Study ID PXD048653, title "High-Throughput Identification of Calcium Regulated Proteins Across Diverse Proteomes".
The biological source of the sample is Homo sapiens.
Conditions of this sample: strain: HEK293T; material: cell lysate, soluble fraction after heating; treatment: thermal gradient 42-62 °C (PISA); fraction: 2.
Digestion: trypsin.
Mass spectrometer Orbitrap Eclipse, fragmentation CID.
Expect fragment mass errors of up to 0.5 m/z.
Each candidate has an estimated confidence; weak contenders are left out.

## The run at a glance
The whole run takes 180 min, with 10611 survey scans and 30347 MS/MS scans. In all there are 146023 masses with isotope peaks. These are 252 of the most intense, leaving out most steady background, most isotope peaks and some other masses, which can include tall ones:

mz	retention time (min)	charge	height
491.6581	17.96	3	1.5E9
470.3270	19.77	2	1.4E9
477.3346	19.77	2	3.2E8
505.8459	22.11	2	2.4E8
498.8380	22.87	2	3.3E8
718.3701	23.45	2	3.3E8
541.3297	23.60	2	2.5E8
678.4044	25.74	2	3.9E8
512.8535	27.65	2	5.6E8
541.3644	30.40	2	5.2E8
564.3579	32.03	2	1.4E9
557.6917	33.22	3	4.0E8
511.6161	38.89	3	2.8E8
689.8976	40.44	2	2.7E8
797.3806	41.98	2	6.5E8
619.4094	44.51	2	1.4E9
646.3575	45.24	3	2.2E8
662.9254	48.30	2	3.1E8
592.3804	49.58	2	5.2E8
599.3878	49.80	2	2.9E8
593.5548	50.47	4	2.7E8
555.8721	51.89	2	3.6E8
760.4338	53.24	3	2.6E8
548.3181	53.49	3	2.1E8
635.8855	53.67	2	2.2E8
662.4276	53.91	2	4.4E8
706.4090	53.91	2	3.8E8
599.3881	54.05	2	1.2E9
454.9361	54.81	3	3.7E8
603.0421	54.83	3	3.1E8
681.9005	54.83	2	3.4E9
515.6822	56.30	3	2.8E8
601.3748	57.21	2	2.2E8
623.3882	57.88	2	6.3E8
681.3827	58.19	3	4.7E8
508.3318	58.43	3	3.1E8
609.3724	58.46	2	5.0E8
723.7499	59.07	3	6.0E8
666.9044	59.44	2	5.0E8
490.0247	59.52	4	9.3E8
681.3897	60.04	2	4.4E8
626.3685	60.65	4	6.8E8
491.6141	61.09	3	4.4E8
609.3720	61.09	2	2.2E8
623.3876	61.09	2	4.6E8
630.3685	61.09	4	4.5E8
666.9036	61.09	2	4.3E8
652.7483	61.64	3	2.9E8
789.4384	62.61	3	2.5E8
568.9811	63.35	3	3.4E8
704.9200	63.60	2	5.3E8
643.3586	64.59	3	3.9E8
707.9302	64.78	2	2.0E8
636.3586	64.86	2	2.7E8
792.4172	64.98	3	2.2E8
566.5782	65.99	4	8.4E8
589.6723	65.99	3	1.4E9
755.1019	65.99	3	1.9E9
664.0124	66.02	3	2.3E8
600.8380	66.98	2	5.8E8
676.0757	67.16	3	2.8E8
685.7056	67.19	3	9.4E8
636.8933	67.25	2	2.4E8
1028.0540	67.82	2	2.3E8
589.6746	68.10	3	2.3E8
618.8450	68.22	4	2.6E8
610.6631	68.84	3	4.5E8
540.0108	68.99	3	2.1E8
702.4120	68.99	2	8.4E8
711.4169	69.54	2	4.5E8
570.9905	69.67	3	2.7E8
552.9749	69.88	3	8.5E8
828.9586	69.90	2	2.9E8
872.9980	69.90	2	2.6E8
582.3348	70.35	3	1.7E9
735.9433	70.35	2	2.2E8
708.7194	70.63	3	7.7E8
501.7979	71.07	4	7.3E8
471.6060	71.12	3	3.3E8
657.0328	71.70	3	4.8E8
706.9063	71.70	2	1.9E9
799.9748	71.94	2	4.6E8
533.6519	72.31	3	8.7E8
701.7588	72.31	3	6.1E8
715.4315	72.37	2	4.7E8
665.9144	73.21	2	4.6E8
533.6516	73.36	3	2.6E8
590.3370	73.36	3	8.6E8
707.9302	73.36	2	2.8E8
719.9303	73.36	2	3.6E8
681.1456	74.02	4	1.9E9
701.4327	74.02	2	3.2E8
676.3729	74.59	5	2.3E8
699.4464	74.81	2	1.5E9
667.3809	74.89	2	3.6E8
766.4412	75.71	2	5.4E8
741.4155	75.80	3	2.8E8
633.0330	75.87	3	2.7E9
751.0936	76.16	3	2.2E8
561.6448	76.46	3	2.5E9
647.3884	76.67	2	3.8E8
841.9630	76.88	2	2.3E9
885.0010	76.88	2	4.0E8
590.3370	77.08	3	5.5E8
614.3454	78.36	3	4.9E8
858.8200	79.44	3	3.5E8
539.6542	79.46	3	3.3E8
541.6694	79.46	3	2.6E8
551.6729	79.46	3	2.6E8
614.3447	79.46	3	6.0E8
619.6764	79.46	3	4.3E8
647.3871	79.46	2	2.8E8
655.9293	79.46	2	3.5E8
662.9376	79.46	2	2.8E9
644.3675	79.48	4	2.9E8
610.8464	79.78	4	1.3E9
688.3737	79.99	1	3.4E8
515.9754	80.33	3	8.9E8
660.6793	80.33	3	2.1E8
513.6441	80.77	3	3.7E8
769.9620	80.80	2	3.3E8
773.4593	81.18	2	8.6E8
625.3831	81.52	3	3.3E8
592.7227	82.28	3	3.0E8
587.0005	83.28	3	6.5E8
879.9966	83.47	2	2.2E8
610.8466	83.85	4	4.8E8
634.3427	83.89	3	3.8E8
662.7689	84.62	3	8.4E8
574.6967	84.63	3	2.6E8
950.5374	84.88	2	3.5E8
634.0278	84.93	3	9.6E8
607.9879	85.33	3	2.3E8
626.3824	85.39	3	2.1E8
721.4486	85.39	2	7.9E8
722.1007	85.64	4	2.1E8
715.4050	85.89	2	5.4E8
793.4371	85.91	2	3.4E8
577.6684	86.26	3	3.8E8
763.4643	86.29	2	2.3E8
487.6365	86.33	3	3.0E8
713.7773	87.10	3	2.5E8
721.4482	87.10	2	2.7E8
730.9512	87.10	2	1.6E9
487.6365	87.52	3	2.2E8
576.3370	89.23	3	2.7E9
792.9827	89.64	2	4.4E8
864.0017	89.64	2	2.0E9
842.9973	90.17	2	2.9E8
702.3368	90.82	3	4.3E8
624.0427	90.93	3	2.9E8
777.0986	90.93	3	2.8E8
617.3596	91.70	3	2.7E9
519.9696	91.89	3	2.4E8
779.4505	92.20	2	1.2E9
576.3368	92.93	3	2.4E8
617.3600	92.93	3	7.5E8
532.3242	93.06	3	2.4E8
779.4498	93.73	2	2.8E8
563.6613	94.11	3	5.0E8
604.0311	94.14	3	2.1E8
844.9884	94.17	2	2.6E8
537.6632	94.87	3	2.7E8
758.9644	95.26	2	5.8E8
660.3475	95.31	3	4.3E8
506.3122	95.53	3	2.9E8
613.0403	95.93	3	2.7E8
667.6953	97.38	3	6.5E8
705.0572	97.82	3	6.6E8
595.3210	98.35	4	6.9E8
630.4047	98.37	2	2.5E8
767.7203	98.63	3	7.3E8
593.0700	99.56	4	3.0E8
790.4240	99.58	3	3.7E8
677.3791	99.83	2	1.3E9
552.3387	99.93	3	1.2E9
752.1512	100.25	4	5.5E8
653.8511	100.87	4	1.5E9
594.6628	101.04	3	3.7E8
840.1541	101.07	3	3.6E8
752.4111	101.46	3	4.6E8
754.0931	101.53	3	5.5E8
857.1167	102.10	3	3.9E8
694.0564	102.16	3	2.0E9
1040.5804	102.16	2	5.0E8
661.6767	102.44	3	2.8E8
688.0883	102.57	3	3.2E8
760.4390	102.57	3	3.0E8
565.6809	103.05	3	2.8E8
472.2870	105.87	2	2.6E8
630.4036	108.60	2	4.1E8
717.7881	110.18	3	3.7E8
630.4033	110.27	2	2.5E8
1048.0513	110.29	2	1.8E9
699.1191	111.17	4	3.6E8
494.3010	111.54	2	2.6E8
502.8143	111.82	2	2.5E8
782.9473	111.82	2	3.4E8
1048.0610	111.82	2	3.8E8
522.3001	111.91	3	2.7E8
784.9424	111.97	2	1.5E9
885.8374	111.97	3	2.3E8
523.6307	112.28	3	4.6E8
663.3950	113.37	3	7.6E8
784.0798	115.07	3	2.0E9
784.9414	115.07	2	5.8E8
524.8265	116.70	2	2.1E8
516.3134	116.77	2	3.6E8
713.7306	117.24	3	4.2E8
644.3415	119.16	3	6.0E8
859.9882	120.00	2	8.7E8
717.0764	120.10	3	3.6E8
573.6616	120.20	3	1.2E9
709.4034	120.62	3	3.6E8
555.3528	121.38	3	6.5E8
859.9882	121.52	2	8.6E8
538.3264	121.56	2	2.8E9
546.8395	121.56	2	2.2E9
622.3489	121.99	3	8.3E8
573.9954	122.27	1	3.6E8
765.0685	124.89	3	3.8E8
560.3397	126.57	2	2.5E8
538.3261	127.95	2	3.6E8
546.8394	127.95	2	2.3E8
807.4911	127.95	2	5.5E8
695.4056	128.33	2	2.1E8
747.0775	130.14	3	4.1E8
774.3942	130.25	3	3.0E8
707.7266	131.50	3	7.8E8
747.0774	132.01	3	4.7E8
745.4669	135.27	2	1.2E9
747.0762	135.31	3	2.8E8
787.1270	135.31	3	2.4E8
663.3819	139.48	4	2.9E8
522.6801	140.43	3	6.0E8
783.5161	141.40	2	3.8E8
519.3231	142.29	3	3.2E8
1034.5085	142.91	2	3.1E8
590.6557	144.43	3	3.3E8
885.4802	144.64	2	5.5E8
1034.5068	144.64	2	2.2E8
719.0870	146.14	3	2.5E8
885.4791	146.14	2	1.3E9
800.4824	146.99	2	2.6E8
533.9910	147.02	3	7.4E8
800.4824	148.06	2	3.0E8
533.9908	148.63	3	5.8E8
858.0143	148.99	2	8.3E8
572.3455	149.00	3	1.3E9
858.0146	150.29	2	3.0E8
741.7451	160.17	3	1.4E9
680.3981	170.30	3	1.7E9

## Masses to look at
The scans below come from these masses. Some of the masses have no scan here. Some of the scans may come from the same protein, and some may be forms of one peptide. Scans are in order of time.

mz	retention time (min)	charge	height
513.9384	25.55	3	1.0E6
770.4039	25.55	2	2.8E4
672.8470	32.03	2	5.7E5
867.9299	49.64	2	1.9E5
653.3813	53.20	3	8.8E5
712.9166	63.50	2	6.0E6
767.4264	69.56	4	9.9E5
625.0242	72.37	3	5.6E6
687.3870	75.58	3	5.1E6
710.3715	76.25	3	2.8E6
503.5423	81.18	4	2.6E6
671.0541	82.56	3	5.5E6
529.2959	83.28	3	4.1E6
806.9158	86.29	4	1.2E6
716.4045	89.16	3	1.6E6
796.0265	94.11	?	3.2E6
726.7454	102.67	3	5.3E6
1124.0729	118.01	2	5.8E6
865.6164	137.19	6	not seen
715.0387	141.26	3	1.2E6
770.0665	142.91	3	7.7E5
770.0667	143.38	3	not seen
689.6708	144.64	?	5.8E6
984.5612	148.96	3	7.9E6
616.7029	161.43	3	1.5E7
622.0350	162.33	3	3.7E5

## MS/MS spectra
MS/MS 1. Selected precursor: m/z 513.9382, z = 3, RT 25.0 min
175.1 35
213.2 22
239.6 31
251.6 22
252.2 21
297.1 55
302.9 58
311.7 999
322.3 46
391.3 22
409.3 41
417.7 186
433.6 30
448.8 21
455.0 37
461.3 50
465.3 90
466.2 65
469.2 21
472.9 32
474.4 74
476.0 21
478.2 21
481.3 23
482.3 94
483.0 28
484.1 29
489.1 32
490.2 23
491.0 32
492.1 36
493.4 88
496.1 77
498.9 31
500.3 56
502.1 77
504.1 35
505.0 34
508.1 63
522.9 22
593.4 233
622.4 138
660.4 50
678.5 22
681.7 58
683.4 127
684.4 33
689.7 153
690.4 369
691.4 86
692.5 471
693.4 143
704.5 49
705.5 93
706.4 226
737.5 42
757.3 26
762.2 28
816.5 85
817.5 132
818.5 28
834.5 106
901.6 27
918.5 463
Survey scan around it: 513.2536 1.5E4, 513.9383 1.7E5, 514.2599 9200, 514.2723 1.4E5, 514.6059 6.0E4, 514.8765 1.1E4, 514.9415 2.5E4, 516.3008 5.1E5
Annotated peaks:
175.1: y1
478.2: y3
622.4: y5
311.7: y5(2+)
737.5: y6
834.5: y7
417.7: y7(2+)
474.4: y8(2+)
465.3: b1
593.4: b2
706.4: b3
918.5: b5
683.4: b9(2+)
461.3: y3-NH3
816.5: y7-H2O
678.5: a3
Possible sequences:
#1 (tmtpro)-C(cam)QLPDGSFRR - 0.99
Source protein: U5 small nuclear ribonucleoprotein 200 kDa helicase (SNRNP200, O75643)

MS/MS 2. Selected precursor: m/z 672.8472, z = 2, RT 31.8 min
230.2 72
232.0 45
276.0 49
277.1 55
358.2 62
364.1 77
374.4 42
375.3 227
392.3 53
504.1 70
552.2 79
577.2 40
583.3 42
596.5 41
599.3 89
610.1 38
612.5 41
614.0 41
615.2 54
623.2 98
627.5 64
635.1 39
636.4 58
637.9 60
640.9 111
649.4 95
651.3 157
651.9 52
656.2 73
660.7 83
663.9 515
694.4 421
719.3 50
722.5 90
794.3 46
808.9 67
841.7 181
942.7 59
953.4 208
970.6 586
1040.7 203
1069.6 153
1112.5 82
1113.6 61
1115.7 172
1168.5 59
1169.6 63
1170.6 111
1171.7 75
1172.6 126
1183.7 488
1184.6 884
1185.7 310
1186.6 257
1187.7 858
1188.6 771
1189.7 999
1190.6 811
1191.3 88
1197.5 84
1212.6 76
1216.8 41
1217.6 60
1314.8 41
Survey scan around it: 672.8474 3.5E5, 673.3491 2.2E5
Annotated peaks:
375.3: y3
651.3: y5
722.5: y6
953.4: y8
392.3: b1
552.2: b2
623.2: b3
694.4: b4
970.6: b6
1069.6: b7
1170.6: b8
358.2: y3-NH3
663.9: p-H2O(2+)
1171.7: b8+i
Possible sequences:
#1 (tmtpro)-SC(cam)AAFEVTR - 0.99
Source protein: Molybdenum cofactor sulfurase (MOCOS, Q96EN8)

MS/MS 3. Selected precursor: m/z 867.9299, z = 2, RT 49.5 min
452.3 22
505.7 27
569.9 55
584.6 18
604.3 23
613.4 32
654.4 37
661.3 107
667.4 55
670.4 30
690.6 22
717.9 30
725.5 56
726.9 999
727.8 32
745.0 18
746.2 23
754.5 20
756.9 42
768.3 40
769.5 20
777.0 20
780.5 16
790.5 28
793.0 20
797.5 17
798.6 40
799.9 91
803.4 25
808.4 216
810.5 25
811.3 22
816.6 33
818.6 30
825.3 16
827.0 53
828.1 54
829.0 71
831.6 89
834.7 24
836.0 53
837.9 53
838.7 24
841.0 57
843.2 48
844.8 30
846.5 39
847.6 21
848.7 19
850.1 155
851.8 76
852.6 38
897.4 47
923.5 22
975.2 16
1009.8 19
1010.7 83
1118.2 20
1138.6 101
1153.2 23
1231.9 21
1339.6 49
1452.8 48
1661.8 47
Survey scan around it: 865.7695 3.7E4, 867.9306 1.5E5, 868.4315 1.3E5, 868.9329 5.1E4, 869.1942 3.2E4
Annotated peaks:
725.5: y6
838.7: y7
452.3: b1
654.4: b3
768.3: b4
897.4: b5
1010.7: b6
1138.6: b7
1339.6: b9
1452.8: b10
769.5: b4+i
Possible sequences:
#1 (tmtpro)-M(ox)TTNEIQSNIYT - 0.90
Source protein: Proteasome assembly chaperone 1 (PSMG1, O95456)

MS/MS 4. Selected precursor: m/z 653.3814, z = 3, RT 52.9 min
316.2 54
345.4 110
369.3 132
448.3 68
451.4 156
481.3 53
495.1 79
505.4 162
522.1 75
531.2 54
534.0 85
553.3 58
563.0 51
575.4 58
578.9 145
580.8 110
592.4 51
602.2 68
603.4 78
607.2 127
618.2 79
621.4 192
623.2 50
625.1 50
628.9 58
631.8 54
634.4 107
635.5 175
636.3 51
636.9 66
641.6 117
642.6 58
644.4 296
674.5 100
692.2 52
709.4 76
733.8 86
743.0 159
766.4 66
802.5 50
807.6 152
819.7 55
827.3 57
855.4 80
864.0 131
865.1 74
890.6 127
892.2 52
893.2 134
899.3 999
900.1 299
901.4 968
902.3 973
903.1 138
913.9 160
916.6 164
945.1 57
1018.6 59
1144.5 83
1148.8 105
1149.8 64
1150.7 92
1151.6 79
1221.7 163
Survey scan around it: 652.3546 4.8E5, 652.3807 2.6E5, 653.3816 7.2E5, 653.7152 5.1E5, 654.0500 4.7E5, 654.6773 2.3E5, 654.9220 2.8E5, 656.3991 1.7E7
Annotated peaks:
345.4: y3
575.4: y5
674.5: y6
802.5: y7
1221.7: y11
369.3: b1(2+)
448.3: b3(2+)
505.4: b4(2+)
578.9: b5(2+)
743.0: b8(2+)
807.6: b9(2+)
864.0: b10(2+)
709.4: a1
Possible sequences:
#1 (tmtpro)-K(tmtpro)TGNFQVTELGR - 0.98
Source protein: U5 small nuclear ribonucleoprotein 200 kDa helicase (SNRNP200, O75643)

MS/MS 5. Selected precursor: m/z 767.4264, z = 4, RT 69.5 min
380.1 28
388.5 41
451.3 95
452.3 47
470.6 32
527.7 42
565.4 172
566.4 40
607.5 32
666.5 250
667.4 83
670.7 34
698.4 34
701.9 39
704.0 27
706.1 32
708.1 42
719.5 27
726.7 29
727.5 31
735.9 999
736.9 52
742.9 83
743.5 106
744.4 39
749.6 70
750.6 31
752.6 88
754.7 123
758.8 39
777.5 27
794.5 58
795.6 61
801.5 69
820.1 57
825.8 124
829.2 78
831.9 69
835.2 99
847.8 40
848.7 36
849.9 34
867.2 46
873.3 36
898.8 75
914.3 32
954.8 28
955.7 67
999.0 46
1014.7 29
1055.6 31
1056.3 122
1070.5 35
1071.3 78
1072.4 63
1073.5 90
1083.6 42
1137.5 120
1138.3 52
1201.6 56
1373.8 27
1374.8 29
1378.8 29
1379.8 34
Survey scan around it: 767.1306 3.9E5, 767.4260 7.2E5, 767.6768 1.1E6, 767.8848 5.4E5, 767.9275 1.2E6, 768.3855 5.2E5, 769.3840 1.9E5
Annotated peaks:
451.3: y1
565.4: y2
666.5: y3
794.5: y4
742.9: b10(2+)
1055.6: b16(2+)
1137.5: b17(2+)
835.2: b19(3+)
777.5: y4-NH3
825.8: y16-H2O(3+) or y16-NH3(3+)
566.4: y2+i
667.4: y3+i
Possible sequences:
#1 VFQSLPHENK(tmtpro)PLTLSNYQTNK(tmtpro) - 0.99
Source protein: Cystatin-B (CSTB, P04080)

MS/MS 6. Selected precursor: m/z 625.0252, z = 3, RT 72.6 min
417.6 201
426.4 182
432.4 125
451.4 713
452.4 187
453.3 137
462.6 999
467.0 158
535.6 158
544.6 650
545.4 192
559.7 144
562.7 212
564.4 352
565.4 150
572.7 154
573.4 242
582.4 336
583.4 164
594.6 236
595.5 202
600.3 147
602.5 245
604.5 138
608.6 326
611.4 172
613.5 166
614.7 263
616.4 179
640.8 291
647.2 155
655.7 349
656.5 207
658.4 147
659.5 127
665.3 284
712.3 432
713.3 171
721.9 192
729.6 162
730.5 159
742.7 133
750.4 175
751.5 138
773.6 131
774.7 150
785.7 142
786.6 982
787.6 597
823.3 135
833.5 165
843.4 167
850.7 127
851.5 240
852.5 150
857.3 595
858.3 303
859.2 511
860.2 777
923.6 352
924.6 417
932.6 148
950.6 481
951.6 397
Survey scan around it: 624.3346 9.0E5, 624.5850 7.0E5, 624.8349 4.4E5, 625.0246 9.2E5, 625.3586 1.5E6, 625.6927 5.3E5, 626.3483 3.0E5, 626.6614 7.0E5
Annotated peaks:
432.4: y4
545.4: y5
658.4: y6
729.6: y7
786.6: y8
923.6: y9
462.6: y9(2+)
582.4: b2
750.4: b4
851.5: b5
950.6: b6
544.6: b7(2+)
608.6: b9(2+)
833.5: b5-H2O
583.4: b2+i
787.6: y8+i
852.5: b5+i
Possible sequences:
#1 (tmtpro)-NYPATVHGALLSGLR - 0.99
Source protein: Lysine-specific histone demethylase 1A (KDM1A, O60341)

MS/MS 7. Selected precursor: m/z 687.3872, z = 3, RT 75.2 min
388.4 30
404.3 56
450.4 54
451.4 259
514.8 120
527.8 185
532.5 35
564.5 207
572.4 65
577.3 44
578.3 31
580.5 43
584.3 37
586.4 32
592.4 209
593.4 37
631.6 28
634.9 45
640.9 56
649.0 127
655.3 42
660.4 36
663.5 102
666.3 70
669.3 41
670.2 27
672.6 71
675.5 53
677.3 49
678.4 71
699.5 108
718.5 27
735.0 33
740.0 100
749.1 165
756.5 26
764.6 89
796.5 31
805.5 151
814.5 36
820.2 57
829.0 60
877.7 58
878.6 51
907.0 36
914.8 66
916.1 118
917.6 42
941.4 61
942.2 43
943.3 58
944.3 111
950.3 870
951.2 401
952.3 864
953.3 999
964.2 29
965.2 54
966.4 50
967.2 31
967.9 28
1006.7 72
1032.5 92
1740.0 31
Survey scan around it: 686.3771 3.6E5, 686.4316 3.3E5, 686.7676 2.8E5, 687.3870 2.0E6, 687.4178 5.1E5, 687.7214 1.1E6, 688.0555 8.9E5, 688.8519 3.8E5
Annotated peaks:
451.4: y1
564.5: y2
663.5: y3
764.6: y4
877.7: y5
1006.7: y6
572.4: y7(2+)
829.0: y11(2+)
404.3: b1
532.5: b2
660.4: b3
917.6: b5
527.8: b6(2+)
592.4: b7(2+)
649.0: b8(2+)
699.5: b9(2+)
749.1: b10(2+)
805.5: b11(2+)
740.0: b10-H2O(2+)
796.5: b11-H2O(2+)
Possible sequences:
#1 (tmtpro)-VQQQEDEITVLK(tmtpro), carrying a sodium ion in place of a proton (+21.982 Da) at an undetermined site - 0.40
Source protein: Echinoderm microtubule-associated protein-like 4 (EML4, Q9HC35), if the peptide is right

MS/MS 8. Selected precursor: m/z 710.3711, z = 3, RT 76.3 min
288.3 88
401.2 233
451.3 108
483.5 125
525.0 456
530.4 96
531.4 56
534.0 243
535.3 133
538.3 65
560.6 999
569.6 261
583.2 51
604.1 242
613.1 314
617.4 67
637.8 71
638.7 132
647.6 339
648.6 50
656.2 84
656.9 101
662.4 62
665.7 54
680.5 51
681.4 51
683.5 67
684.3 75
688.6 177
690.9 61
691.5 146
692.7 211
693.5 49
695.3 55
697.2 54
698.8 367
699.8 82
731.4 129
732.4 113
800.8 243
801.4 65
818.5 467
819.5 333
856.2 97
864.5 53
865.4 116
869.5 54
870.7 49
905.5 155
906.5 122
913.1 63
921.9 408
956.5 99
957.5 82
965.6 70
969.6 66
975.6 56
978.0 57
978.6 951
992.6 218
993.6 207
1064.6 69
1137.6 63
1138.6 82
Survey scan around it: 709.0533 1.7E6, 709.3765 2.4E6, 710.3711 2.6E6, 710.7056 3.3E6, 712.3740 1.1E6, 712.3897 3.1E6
Annotated peaks:
288.3: y2
530.4: y4
617.4: y5
731.4: y6
905.5: y8
992.6: y9
965.6: b6
483.5: b6(2+)
1137.6: b8
569.6: b8(2+)
613.1: b9(2+)
800.8: b13(2+)
865.4: b14(2+)
921.9: b15(2+)
978.0: b16(2+)
560.6: b8-H2O(2+)
604.1: b9-H2O(2+)
690.9: b11-H2O(2+)
856.2: b14-H2O(2+)
647.6: b10-H2O(2+) or y12-H2O(2+)
656.2: y12(2+) or b10(2+)
818.5: y7 or b5
Possible sequences:
#1 (tmtpro)-TEPSVFTASSSNSELIR - 0.99
Source protein: Deubiquitinating protein VCPIP1 (VCPIP1, Q96JH7)

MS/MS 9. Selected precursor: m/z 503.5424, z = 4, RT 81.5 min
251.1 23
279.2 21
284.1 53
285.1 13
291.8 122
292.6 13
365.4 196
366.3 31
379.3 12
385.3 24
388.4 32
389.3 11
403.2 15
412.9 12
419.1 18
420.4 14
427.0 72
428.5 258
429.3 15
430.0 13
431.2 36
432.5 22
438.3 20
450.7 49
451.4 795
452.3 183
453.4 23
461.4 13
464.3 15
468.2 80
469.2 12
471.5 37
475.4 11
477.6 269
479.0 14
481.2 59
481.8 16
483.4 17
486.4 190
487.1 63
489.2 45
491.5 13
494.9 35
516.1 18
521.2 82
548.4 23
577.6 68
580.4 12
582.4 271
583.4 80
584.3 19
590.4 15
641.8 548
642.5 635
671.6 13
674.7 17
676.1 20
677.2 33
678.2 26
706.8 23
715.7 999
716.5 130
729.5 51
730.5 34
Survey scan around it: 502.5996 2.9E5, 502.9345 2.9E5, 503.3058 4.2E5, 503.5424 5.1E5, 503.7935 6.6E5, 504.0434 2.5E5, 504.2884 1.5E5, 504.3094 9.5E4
Annotated peaks:
451.4: y1
582.4: y2
291.8: y2(2+)
729.5: y3
365.4: y3(2+)
577.6: b5(2+)
641.8: b6(2+)
715.7: b7(2+)
452.3: y1+i
583.4: y2+i
Possible sequences:
#1 (tmtpro)-DK(tmtpro)FPGEFMK(tmtpro) - 0.99
Source protein: FACT complex subunit SPT16 (SUPT16H, Q9Y5B9)

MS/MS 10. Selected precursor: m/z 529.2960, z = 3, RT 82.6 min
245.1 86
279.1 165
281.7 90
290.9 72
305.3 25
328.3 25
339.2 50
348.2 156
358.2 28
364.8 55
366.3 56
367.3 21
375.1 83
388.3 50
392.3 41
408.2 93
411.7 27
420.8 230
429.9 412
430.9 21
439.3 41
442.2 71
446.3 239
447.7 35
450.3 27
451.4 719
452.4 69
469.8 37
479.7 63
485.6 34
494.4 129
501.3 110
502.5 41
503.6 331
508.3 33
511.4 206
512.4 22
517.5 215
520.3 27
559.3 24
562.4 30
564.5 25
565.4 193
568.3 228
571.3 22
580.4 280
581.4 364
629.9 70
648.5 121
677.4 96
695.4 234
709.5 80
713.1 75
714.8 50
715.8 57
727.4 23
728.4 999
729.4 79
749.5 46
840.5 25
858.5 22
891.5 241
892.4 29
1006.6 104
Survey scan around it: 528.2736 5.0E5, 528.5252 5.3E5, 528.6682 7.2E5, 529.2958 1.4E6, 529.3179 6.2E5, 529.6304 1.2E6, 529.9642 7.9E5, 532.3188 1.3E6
Annotated peaks:
451.4: y1
580.4: y2
695.4: y3
348.2: y3(2+)
858.5: y4
429.9: y4(2+)
511.4: y5(2+)
565.4: b2
728.4: b3
891.5: b4
446.3: b4(2+)
1006.6: b5
503.6: b5(2+)
562.4: y2-H2O
677.4: y3-H2O
840.5: y4-H2O
420.8: y4-H2O(2+)
729.4: b3+i
892.4: b4+i
Possible sequences:
#1 (tmtpro)-FLYYDEK(tmtpro) - 0.99
Source protein: Hypoxia-inducible factor 1-alpha inhibitor (HIF1AN, Q9NWT6)

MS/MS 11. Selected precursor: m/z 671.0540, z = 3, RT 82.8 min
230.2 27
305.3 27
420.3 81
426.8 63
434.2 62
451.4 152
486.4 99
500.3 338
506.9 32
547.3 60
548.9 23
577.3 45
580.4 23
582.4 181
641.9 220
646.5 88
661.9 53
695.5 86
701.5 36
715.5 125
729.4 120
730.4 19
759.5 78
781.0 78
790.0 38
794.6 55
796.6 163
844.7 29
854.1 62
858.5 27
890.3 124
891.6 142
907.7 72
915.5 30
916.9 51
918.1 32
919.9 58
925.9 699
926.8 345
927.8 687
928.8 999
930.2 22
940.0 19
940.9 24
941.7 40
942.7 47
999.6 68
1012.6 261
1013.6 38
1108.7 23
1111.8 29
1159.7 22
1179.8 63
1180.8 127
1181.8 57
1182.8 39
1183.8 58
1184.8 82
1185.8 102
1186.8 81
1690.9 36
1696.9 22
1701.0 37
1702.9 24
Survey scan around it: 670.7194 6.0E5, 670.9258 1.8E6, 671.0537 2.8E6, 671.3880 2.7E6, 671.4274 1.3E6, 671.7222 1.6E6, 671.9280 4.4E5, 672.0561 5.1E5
The same neutral mass as scan 9, at another charge. Recurring here: that scan's b5(2+), b6(2+), b7(2+), y1, y2 and y3.
Annotated peaks:
451.4: y1
582.4: y2
729.4: y3
858.5: y4
915.5: y5
1012.6: y6
506.9: y6(2+)
1159.7: y7
580.4: y7(2+)
796.6: y8(2+)
420.3: b1
426.8: b2(2+)
999.6: b3
500.3: b3(2+)
548.9: b4(2+)
577.3: b5(2+)
641.9: b6(2+)
715.5: b7(2+)
781.0: b8(2+)
730.4: y3+i
1013.6: y6+i
Possible sequences:
#1 (tmtpro)-DK(tmtpro)FPGEFMK(tmtpro) - 0.99
Source protein: FACT complex subunit SPT16 (SUPT16H, Q9Y5B9)

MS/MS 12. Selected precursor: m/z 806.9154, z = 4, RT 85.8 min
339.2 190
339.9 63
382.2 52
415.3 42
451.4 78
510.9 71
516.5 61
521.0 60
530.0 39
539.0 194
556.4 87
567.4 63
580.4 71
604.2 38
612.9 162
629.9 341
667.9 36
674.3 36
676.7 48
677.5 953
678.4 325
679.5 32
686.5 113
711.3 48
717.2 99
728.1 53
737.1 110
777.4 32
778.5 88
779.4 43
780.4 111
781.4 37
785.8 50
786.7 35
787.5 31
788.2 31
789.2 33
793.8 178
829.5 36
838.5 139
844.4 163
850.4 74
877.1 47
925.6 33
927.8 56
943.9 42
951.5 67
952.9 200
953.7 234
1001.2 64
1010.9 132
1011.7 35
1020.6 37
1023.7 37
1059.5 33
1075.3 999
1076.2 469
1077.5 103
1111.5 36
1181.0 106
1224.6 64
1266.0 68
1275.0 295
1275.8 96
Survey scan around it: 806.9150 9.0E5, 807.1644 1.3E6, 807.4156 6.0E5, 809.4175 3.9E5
Annotated peaks:
451.4: y1
580.4: y2
677.5: y3
339.2: y3(2+)
778.5: y4
539.0: y7(2+)
877.1: y10(2+)
927.8: y11(2+)
1001.2: y12(2+)
838.5: b5
951.5: b6
1111.5: b7
556.4: b7(2+)
1224.6: b8
686.5: b9(2+)
737.1: b10(2+)
952.9: b11(2+)
1010.9: b12(2+)
1075.3: b13(2+)
1181.0: b15(2+)
1275.0: b17(2+)
612.9: b8(2+) or y11-H2O(3+)
678.4: y3+i
779.4: y4+i
Possible sequences:
#1 (tmtpro)-SDSEDIC(cam)LFTK(tmtpro)DEPNSTPEK(tmtpro) - 0.99
Source protein: Ribosomal L1 domain-containing protein 1 (RSL1D1, O76021)

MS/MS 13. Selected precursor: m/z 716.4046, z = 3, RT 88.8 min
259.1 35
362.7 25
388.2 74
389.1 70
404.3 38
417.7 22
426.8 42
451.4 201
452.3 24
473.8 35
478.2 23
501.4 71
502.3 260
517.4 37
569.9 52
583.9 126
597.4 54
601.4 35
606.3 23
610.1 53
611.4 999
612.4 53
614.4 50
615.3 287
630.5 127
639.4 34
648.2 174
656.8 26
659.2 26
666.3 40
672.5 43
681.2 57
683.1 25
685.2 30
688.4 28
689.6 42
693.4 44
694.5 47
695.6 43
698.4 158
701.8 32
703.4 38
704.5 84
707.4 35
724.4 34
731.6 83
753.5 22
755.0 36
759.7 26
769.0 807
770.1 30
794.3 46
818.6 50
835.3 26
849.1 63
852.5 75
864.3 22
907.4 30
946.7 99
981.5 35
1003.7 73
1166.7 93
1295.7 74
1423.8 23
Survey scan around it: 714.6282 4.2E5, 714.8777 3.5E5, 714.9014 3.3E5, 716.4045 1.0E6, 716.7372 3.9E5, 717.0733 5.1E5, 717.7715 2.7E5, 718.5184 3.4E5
Annotated peaks:
451.4: y1
611.4: y2
724.4: y3
852.5: y4
426.8: y4(2+)
981.5: y5
601.4: y7(2+)
759.7: y10(2+)
404.3: b1
517.4: b2
630.5: b3
731.6: b4
818.6: b5
946.7: b6
473.8: b6(2+)
1003.7: b7
502.3: b7(2+)
1166.7: b8
583.9: b8(2+)
1295.7: b9
648.2: b9(2+)
1423.8: b10
769.0: b11(2+)
849.1: b12(2+)
707.4: y3-NH3
639.4: b9-H2O(2+)
452.3: y1+i
Possible sequences:
#1 (tmtpro)-VLITSQGYEQIC(cam)K(tmtpro) - 0.99
Source protein: Mediator of RNA polymerase II transcription subunit 17 (MED17, Q9NVC6)

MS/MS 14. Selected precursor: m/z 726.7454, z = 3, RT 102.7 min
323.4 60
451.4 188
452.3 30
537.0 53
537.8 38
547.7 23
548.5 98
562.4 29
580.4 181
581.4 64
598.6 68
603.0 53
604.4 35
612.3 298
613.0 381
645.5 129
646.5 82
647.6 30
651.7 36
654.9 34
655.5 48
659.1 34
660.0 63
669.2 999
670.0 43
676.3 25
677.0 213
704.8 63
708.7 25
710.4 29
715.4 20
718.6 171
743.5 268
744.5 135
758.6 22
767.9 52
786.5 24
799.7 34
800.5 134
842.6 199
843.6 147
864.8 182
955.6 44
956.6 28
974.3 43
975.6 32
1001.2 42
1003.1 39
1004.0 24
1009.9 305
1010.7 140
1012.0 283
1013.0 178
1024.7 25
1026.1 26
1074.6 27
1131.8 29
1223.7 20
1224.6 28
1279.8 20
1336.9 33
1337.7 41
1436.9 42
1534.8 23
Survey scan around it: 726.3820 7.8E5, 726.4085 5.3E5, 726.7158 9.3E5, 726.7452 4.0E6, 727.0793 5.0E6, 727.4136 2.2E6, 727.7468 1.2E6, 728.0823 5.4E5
Annotated peaks:
451.4: y1
580.4: y2
743.5: y3
842.6: y4
955.6: y5
1223.7: b7
612.3: b7(2+)
1336.9: b8
669.2: b8(2+)
718.6: b9(2+)
864.8: b11(2+)
562.4: y2-H2O
452.3: y1+i
581.4: y2+i
744.5: y3+i
956.6: y5+i
Possible sequences:
#1 (tmtpro)-RFQIMNEIVYEK(tmtpro) - 0.99
Source protein: U5 small nuclear ribonucleoprotein 200 kDa helicase (SNRNP200, O75643)

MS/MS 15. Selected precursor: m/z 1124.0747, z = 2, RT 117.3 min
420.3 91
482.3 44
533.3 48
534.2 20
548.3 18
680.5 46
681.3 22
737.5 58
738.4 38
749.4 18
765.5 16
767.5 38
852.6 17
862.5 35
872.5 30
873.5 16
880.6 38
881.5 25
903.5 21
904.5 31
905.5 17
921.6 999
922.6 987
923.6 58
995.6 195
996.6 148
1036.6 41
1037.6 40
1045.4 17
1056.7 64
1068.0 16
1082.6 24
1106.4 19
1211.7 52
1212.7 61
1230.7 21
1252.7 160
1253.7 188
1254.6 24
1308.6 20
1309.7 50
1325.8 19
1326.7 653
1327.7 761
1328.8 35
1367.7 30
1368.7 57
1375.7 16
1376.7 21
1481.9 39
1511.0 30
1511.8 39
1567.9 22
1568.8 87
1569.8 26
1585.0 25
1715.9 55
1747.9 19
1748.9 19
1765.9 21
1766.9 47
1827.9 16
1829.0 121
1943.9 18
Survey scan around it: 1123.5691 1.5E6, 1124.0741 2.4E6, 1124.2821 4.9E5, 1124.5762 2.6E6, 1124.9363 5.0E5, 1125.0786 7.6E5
Annotated peaks:
482.3: y4
737.5: y7
921.6: y9
1036.6: y10
1252.7: y12
1367.7: y13
1567.9: y15
420.3: b1
533.3: b2
680.5: b3
767.5: b4
880.6: b5
995.6: b6
1082.6: b7
1211.7: b8
1326.7: b9
1765.9: b14
903.5: y9-H2O
904.5: y9-NH3
862.5: b5-H2O
1308.6: b9-H2O
1309.7: b9-NH3
1747.9: b14-H2O
534.2: b2+i
681.3: b3+i
881.5: b5+i
905.5: y9-NH3+i
996.6: b6+i
Possible sequences:
#1 (tmtpro)-DLFSLDSEDPSPASPPLR - 0.99
Source protein: PAXIP1-associated glutamate-rich protein 1 (PAGR1, Q9BTK6)

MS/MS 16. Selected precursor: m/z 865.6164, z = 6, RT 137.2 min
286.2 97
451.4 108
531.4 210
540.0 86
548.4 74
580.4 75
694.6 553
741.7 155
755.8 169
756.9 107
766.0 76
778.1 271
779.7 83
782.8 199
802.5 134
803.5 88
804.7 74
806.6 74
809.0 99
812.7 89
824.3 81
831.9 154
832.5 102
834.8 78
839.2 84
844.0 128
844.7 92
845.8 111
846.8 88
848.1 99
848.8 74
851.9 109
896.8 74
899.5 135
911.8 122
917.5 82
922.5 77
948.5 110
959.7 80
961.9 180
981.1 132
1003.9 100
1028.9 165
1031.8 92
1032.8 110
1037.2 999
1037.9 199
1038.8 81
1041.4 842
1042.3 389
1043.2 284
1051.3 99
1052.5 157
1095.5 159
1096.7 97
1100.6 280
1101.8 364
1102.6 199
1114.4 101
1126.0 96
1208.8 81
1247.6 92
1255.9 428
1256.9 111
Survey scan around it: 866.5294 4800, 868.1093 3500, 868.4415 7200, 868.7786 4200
Annotated peaks: none made
Possible sequences: unidentified

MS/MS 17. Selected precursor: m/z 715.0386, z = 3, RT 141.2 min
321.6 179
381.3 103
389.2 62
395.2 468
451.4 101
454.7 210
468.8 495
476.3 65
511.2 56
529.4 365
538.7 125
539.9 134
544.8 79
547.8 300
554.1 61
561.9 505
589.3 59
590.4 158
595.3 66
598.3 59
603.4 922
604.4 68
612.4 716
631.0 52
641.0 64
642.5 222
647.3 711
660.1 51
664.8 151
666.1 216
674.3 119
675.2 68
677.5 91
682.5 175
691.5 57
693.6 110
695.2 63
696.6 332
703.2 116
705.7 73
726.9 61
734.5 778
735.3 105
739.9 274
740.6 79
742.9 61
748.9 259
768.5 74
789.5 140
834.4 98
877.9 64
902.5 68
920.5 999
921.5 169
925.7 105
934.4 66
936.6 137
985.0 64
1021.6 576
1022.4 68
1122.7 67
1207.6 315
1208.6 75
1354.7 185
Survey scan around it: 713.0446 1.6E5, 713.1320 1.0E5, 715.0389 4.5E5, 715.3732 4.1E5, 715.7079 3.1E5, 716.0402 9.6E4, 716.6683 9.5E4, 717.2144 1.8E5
Annotated peaks:
389.2: y3
476.3: y4
590.4: y5
647.3: y6
734.5: y7
920.5: y8
1021.6: y9
1207.6: y10
1354.7: y11
529.4: b2
642.5: b3
321.6: b3(2+)
789.5: b4
395.2: b4(2+)
936.6: b5
468.8: b5(2+)
1122.7: b6
561.9: b6(2+)
612.4: b7(2+)
705.7: b8(2+)
748.9: b9(2+)
834.4: b11(2+)
877.9: b12(2+)
985.0: b14(2+)
902.5: y8-H2O
595.3: y10-H2O(2+)
603.4: b7-H2O(2+)
696.6: b8-H2O(2+)
739.9: b9-H2O(2+)
768.5: b10-H2O(2+)
925.7: b13-H2O(2+)
735.3: y7+i
921.5: y8+i
1022.4: y9+i
1208.6: y10+i
Possible sequences:
#1 (tmtpro)-SHIFFWTWSGNSLTR - 0.99
Source protein: Echinoderm microtubule-associated protein-like 4 (EML4, Q9HC35)

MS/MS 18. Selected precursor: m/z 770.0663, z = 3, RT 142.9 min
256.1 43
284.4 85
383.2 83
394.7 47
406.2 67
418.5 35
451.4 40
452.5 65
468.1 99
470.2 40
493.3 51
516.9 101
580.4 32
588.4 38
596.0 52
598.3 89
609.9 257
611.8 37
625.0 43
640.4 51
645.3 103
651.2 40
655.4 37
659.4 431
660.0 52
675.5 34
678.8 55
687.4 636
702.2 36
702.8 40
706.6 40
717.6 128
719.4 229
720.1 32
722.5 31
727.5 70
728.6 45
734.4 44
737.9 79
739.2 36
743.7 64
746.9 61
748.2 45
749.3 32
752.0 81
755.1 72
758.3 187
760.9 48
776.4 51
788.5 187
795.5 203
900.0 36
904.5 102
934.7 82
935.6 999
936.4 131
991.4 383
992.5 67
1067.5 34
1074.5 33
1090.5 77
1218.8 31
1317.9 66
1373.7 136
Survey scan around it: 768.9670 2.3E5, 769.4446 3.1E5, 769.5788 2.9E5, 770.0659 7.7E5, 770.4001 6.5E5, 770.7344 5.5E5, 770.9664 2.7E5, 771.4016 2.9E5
Annotated peaks:
406.2: y4
493.3: y5
719.4: y7
776.4: y8
904.5: y9
991.4: y10
1090.5: y11
1373.7: y13
687.4: y13(2+)
760.9: y14(2+)
418.5: b1
588.4: b3
717.6: b4
788.5: b5
935.6: b6
516.9: b7(2+)
1218.8: b8
609.9: b8(2+)
1317.9: b9
659.4: b9(2+)
795.5: b12(2+)
1067.5: b18(2+)
752.0: y14-H2O(2+)
758.3: y8-H2O or b11-H2O(2+)
936.4: b6+i
992.5: y10+i
Possible sequences:
#1 (tmtpro)-LVAEAFPWVSQGPESSGSR - 0.99
Source protein: Molybdenum cofactor sulfurase (MOCOS, Q96EN8)

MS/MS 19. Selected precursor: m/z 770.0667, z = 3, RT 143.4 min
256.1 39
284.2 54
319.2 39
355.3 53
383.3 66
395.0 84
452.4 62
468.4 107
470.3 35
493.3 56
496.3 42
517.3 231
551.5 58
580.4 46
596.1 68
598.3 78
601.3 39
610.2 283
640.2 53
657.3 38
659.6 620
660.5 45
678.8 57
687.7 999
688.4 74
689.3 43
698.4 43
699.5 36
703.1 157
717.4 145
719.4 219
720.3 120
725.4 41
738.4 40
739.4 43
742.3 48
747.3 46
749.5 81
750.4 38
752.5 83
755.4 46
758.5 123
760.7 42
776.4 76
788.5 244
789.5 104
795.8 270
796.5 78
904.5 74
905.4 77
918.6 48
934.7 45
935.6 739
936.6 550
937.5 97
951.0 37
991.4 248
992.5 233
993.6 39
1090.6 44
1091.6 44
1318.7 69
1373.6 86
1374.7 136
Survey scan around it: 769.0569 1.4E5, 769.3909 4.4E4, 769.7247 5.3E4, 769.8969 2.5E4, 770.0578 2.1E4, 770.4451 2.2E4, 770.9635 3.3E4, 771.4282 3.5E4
Same precursor as scan 18 and at about the same time. Shared peaks include scan 18's y5, y7, y8, y9, y10, y11, y13 and y13(2+).
Annotated peaks:
319.2: y3
493.3: y5
719.4: y7
776.4: y8
904.5: y9
991.4: y10
496.3: y10(2+)
1090.6: y11
1373.6: y13
687.7: y13(2+)
517.3: b2
717.4: b4
788.5: b5
935.6: b6
468.4: b6(2+)
659.6: b9(2+)
703.1: b10(2+)
795.8: b12(2+)
720.3: y7+i
789.5: b5+i
936.6: b6+i
Possible sequences:
#1 (tmtpro)-LVAEAFPWVSQGPESSGSR - 0.99
Source protein: Molybdenum cofactor sulfurase (MOCOS, Q96EN8)

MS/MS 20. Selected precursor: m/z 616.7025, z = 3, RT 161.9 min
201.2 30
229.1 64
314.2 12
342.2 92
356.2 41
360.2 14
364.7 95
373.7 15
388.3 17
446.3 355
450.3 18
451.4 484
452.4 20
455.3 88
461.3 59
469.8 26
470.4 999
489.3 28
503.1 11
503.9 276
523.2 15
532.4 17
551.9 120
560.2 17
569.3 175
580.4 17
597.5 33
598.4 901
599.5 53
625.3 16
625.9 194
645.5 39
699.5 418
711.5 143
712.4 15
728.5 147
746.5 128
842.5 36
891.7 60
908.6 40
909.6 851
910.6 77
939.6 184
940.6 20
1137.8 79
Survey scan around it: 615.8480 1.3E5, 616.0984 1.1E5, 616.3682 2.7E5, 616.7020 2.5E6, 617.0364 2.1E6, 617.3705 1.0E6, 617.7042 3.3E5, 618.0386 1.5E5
Annotated peaks:
451.4: y1
598.4: y2
711.5: y3
356.2: y3(2+)
842.5: y4
939.6: y5
470.4: y5(2+)
551.9: y6(2+)
532.4: b2
645.5: b3
746.5: b4
909.6: b5
455.3: b5(2+)
503.9: b6(2+)
1137.8: b7
569.3: b7(2+)
625.9: b8(2+)
699.5: b9(2+)
461.3: y5-H2O(2+)
728.5: b4-H2O
891.7: b5-H2O
446.3: b5-H2O(2+)
452.4: y1+i
599.5: y2+i
712.4: y3+i
910.6: b5+i
940.6: y5+i
Possible sequences:
#1 (tmtpro)-LNITYPMLFK(tmtpro) - 0.99
Source protein: Ubiquitin recognition factor in ER-associated degradation protein 1 (UFD1, Q92890)

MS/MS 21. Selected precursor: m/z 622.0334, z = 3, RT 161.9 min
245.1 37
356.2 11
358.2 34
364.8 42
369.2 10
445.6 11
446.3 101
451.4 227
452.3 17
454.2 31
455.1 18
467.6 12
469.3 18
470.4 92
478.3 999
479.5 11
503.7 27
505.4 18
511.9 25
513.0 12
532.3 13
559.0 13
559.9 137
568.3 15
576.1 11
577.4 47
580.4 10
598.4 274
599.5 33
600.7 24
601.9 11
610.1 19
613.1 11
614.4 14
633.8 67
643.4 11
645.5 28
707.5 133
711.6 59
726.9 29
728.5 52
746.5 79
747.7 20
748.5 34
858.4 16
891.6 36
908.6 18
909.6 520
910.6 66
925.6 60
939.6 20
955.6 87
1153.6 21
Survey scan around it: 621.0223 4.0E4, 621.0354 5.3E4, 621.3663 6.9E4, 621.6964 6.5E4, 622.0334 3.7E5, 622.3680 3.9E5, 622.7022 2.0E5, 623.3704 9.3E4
Compared with scan 20, this peptide measures about 15.99 Da heavier. Recurring here: that scan's b3, b4, b5, y1, y2 and y3. Shifted by that mass, divided by the ion's charge: scan 20's b7 to 1153.6, b7(2+) to 577.4, b8(2+) to 633.8, b9(2+) to 707.5, y5 to 955.6.
Annotated peaks:
451.4: y1
598.4: y2
711.6: y3
955.6: y5
478.3: y5(2+)
559.9: y6(2+)
645.5: b3
746.5: b4
909.6: b5
1153.6: b7
577.4: b7(2+)
633.8: b8(2+)
707.5: b9(2+)
728.5: b4-H2O
891.6: b5-H2O
446.3: b5-H2O(2+)
452.3: y1+i
599.5: y2+i
747.7: b4+i
910.6: b5+i
Possible sequences:
#1 (tmtpro)-LNITYPM(ox)LFK(tmtpro) - 0.99
Source protein: Ubiquitin recognition factor in ER-associated degradation protein 1 (UFD1, Q92890)

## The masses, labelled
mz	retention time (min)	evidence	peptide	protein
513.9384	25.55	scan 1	(tmtpro)-C(cam)QLPDGSFRR	SNRNP200
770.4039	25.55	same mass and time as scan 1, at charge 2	(tmtpro)-C(cam)QLPDGSFRR	SNRNP200
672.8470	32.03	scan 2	(tmtpro)-SC(cam)AAFEVTR	MOCOS
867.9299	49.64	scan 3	(tmtpro)-M(ox)TTNEIQSNIYT	PSMG1
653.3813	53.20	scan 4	(tmtpro)-K(tmtpro)TGNFQVTELGR	SNRNP200
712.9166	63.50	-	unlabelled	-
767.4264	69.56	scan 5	VFQSLPHENK(tmtpro)PLTLSNYQTNK(tmtpro)	CSTB
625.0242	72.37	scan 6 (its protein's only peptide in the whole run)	(tmtpro)-NYPATVHGALLSGLR	KDM1A (rests on one peptide)
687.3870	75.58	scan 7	(tmtpro)-VQQQEDEITVLK(tmtpro) with a sodium ion in place of a proton (+21.982 Da); the site is not settled (only a guess)	EML4, if the peptide is right
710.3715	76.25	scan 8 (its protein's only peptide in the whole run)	(tmtpro)-TEPSVFTASSSNSELIR	VCPIP1 (rests on one peptide)
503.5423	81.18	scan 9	(tmtpro)-DK(tmtpro)FPGEFMK(tmtpro)	SUPT16H
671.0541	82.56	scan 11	(tmtpro)-DK(tmtpro)FPGEFMK(tmtpro)	SUPT16H
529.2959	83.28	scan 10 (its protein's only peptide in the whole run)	(tmtpro)-FLYYDEK(tmtpro)	HIF1AN (rests on one peptide)
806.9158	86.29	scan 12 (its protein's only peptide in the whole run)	(tmtpro)-SDSEDIC(cam)LFTK(tmtpro)DEPNSTPEK(tmtpro)	RSL1D1 (rests on one peptide)
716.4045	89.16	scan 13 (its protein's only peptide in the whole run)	(tmtpro)-VLITSQGYEQIC(cam)K(tmtpro)	MED17 (rests on one peptide)
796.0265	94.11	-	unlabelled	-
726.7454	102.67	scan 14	(tmtpro)-RFQIMNEIVYEK(tmtpro)	SNRNP200
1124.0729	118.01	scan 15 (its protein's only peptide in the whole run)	(tmtpro)-DLFSLDSEDPSPASPPLR	PAGR1 (rests on one peptide)
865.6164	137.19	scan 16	unlabelled	-
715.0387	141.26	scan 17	(tmtpro)-SHIFFWTWSGNSLTR	EML4
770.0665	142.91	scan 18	(tmtpro)-LVAEAFPWVSQGPESSGSR	MOCOS
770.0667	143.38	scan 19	(tmtpro)-LVAEAFPWVSQGPESSGSR	MOCOS
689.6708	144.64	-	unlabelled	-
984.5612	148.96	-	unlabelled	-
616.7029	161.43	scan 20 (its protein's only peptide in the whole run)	(tmtpro)-LNITYPMLFK(tmtpro)	UFD1 (rests on one peptide)
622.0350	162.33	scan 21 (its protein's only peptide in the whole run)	(tmtpro)-LNITYPM(ox)LFK(tmtpro)	UFD1 (rests on one peptide)

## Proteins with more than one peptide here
- Scans 1, 4 and 14: 3 peptides of U5 small nuclear ribonucleoprotein 200 kDa helicase (SNRNP200, O75643). These scans cover residues 428-437, 700-711 and 975-986 of its 2136 residues.
- Scans 2, 18 and 19: 2 peptides of Molybdenum cofactor sulfurase (MOCOS, Q96EN8). These scans cover residues 126-144 and 594-602 of its 888 residues.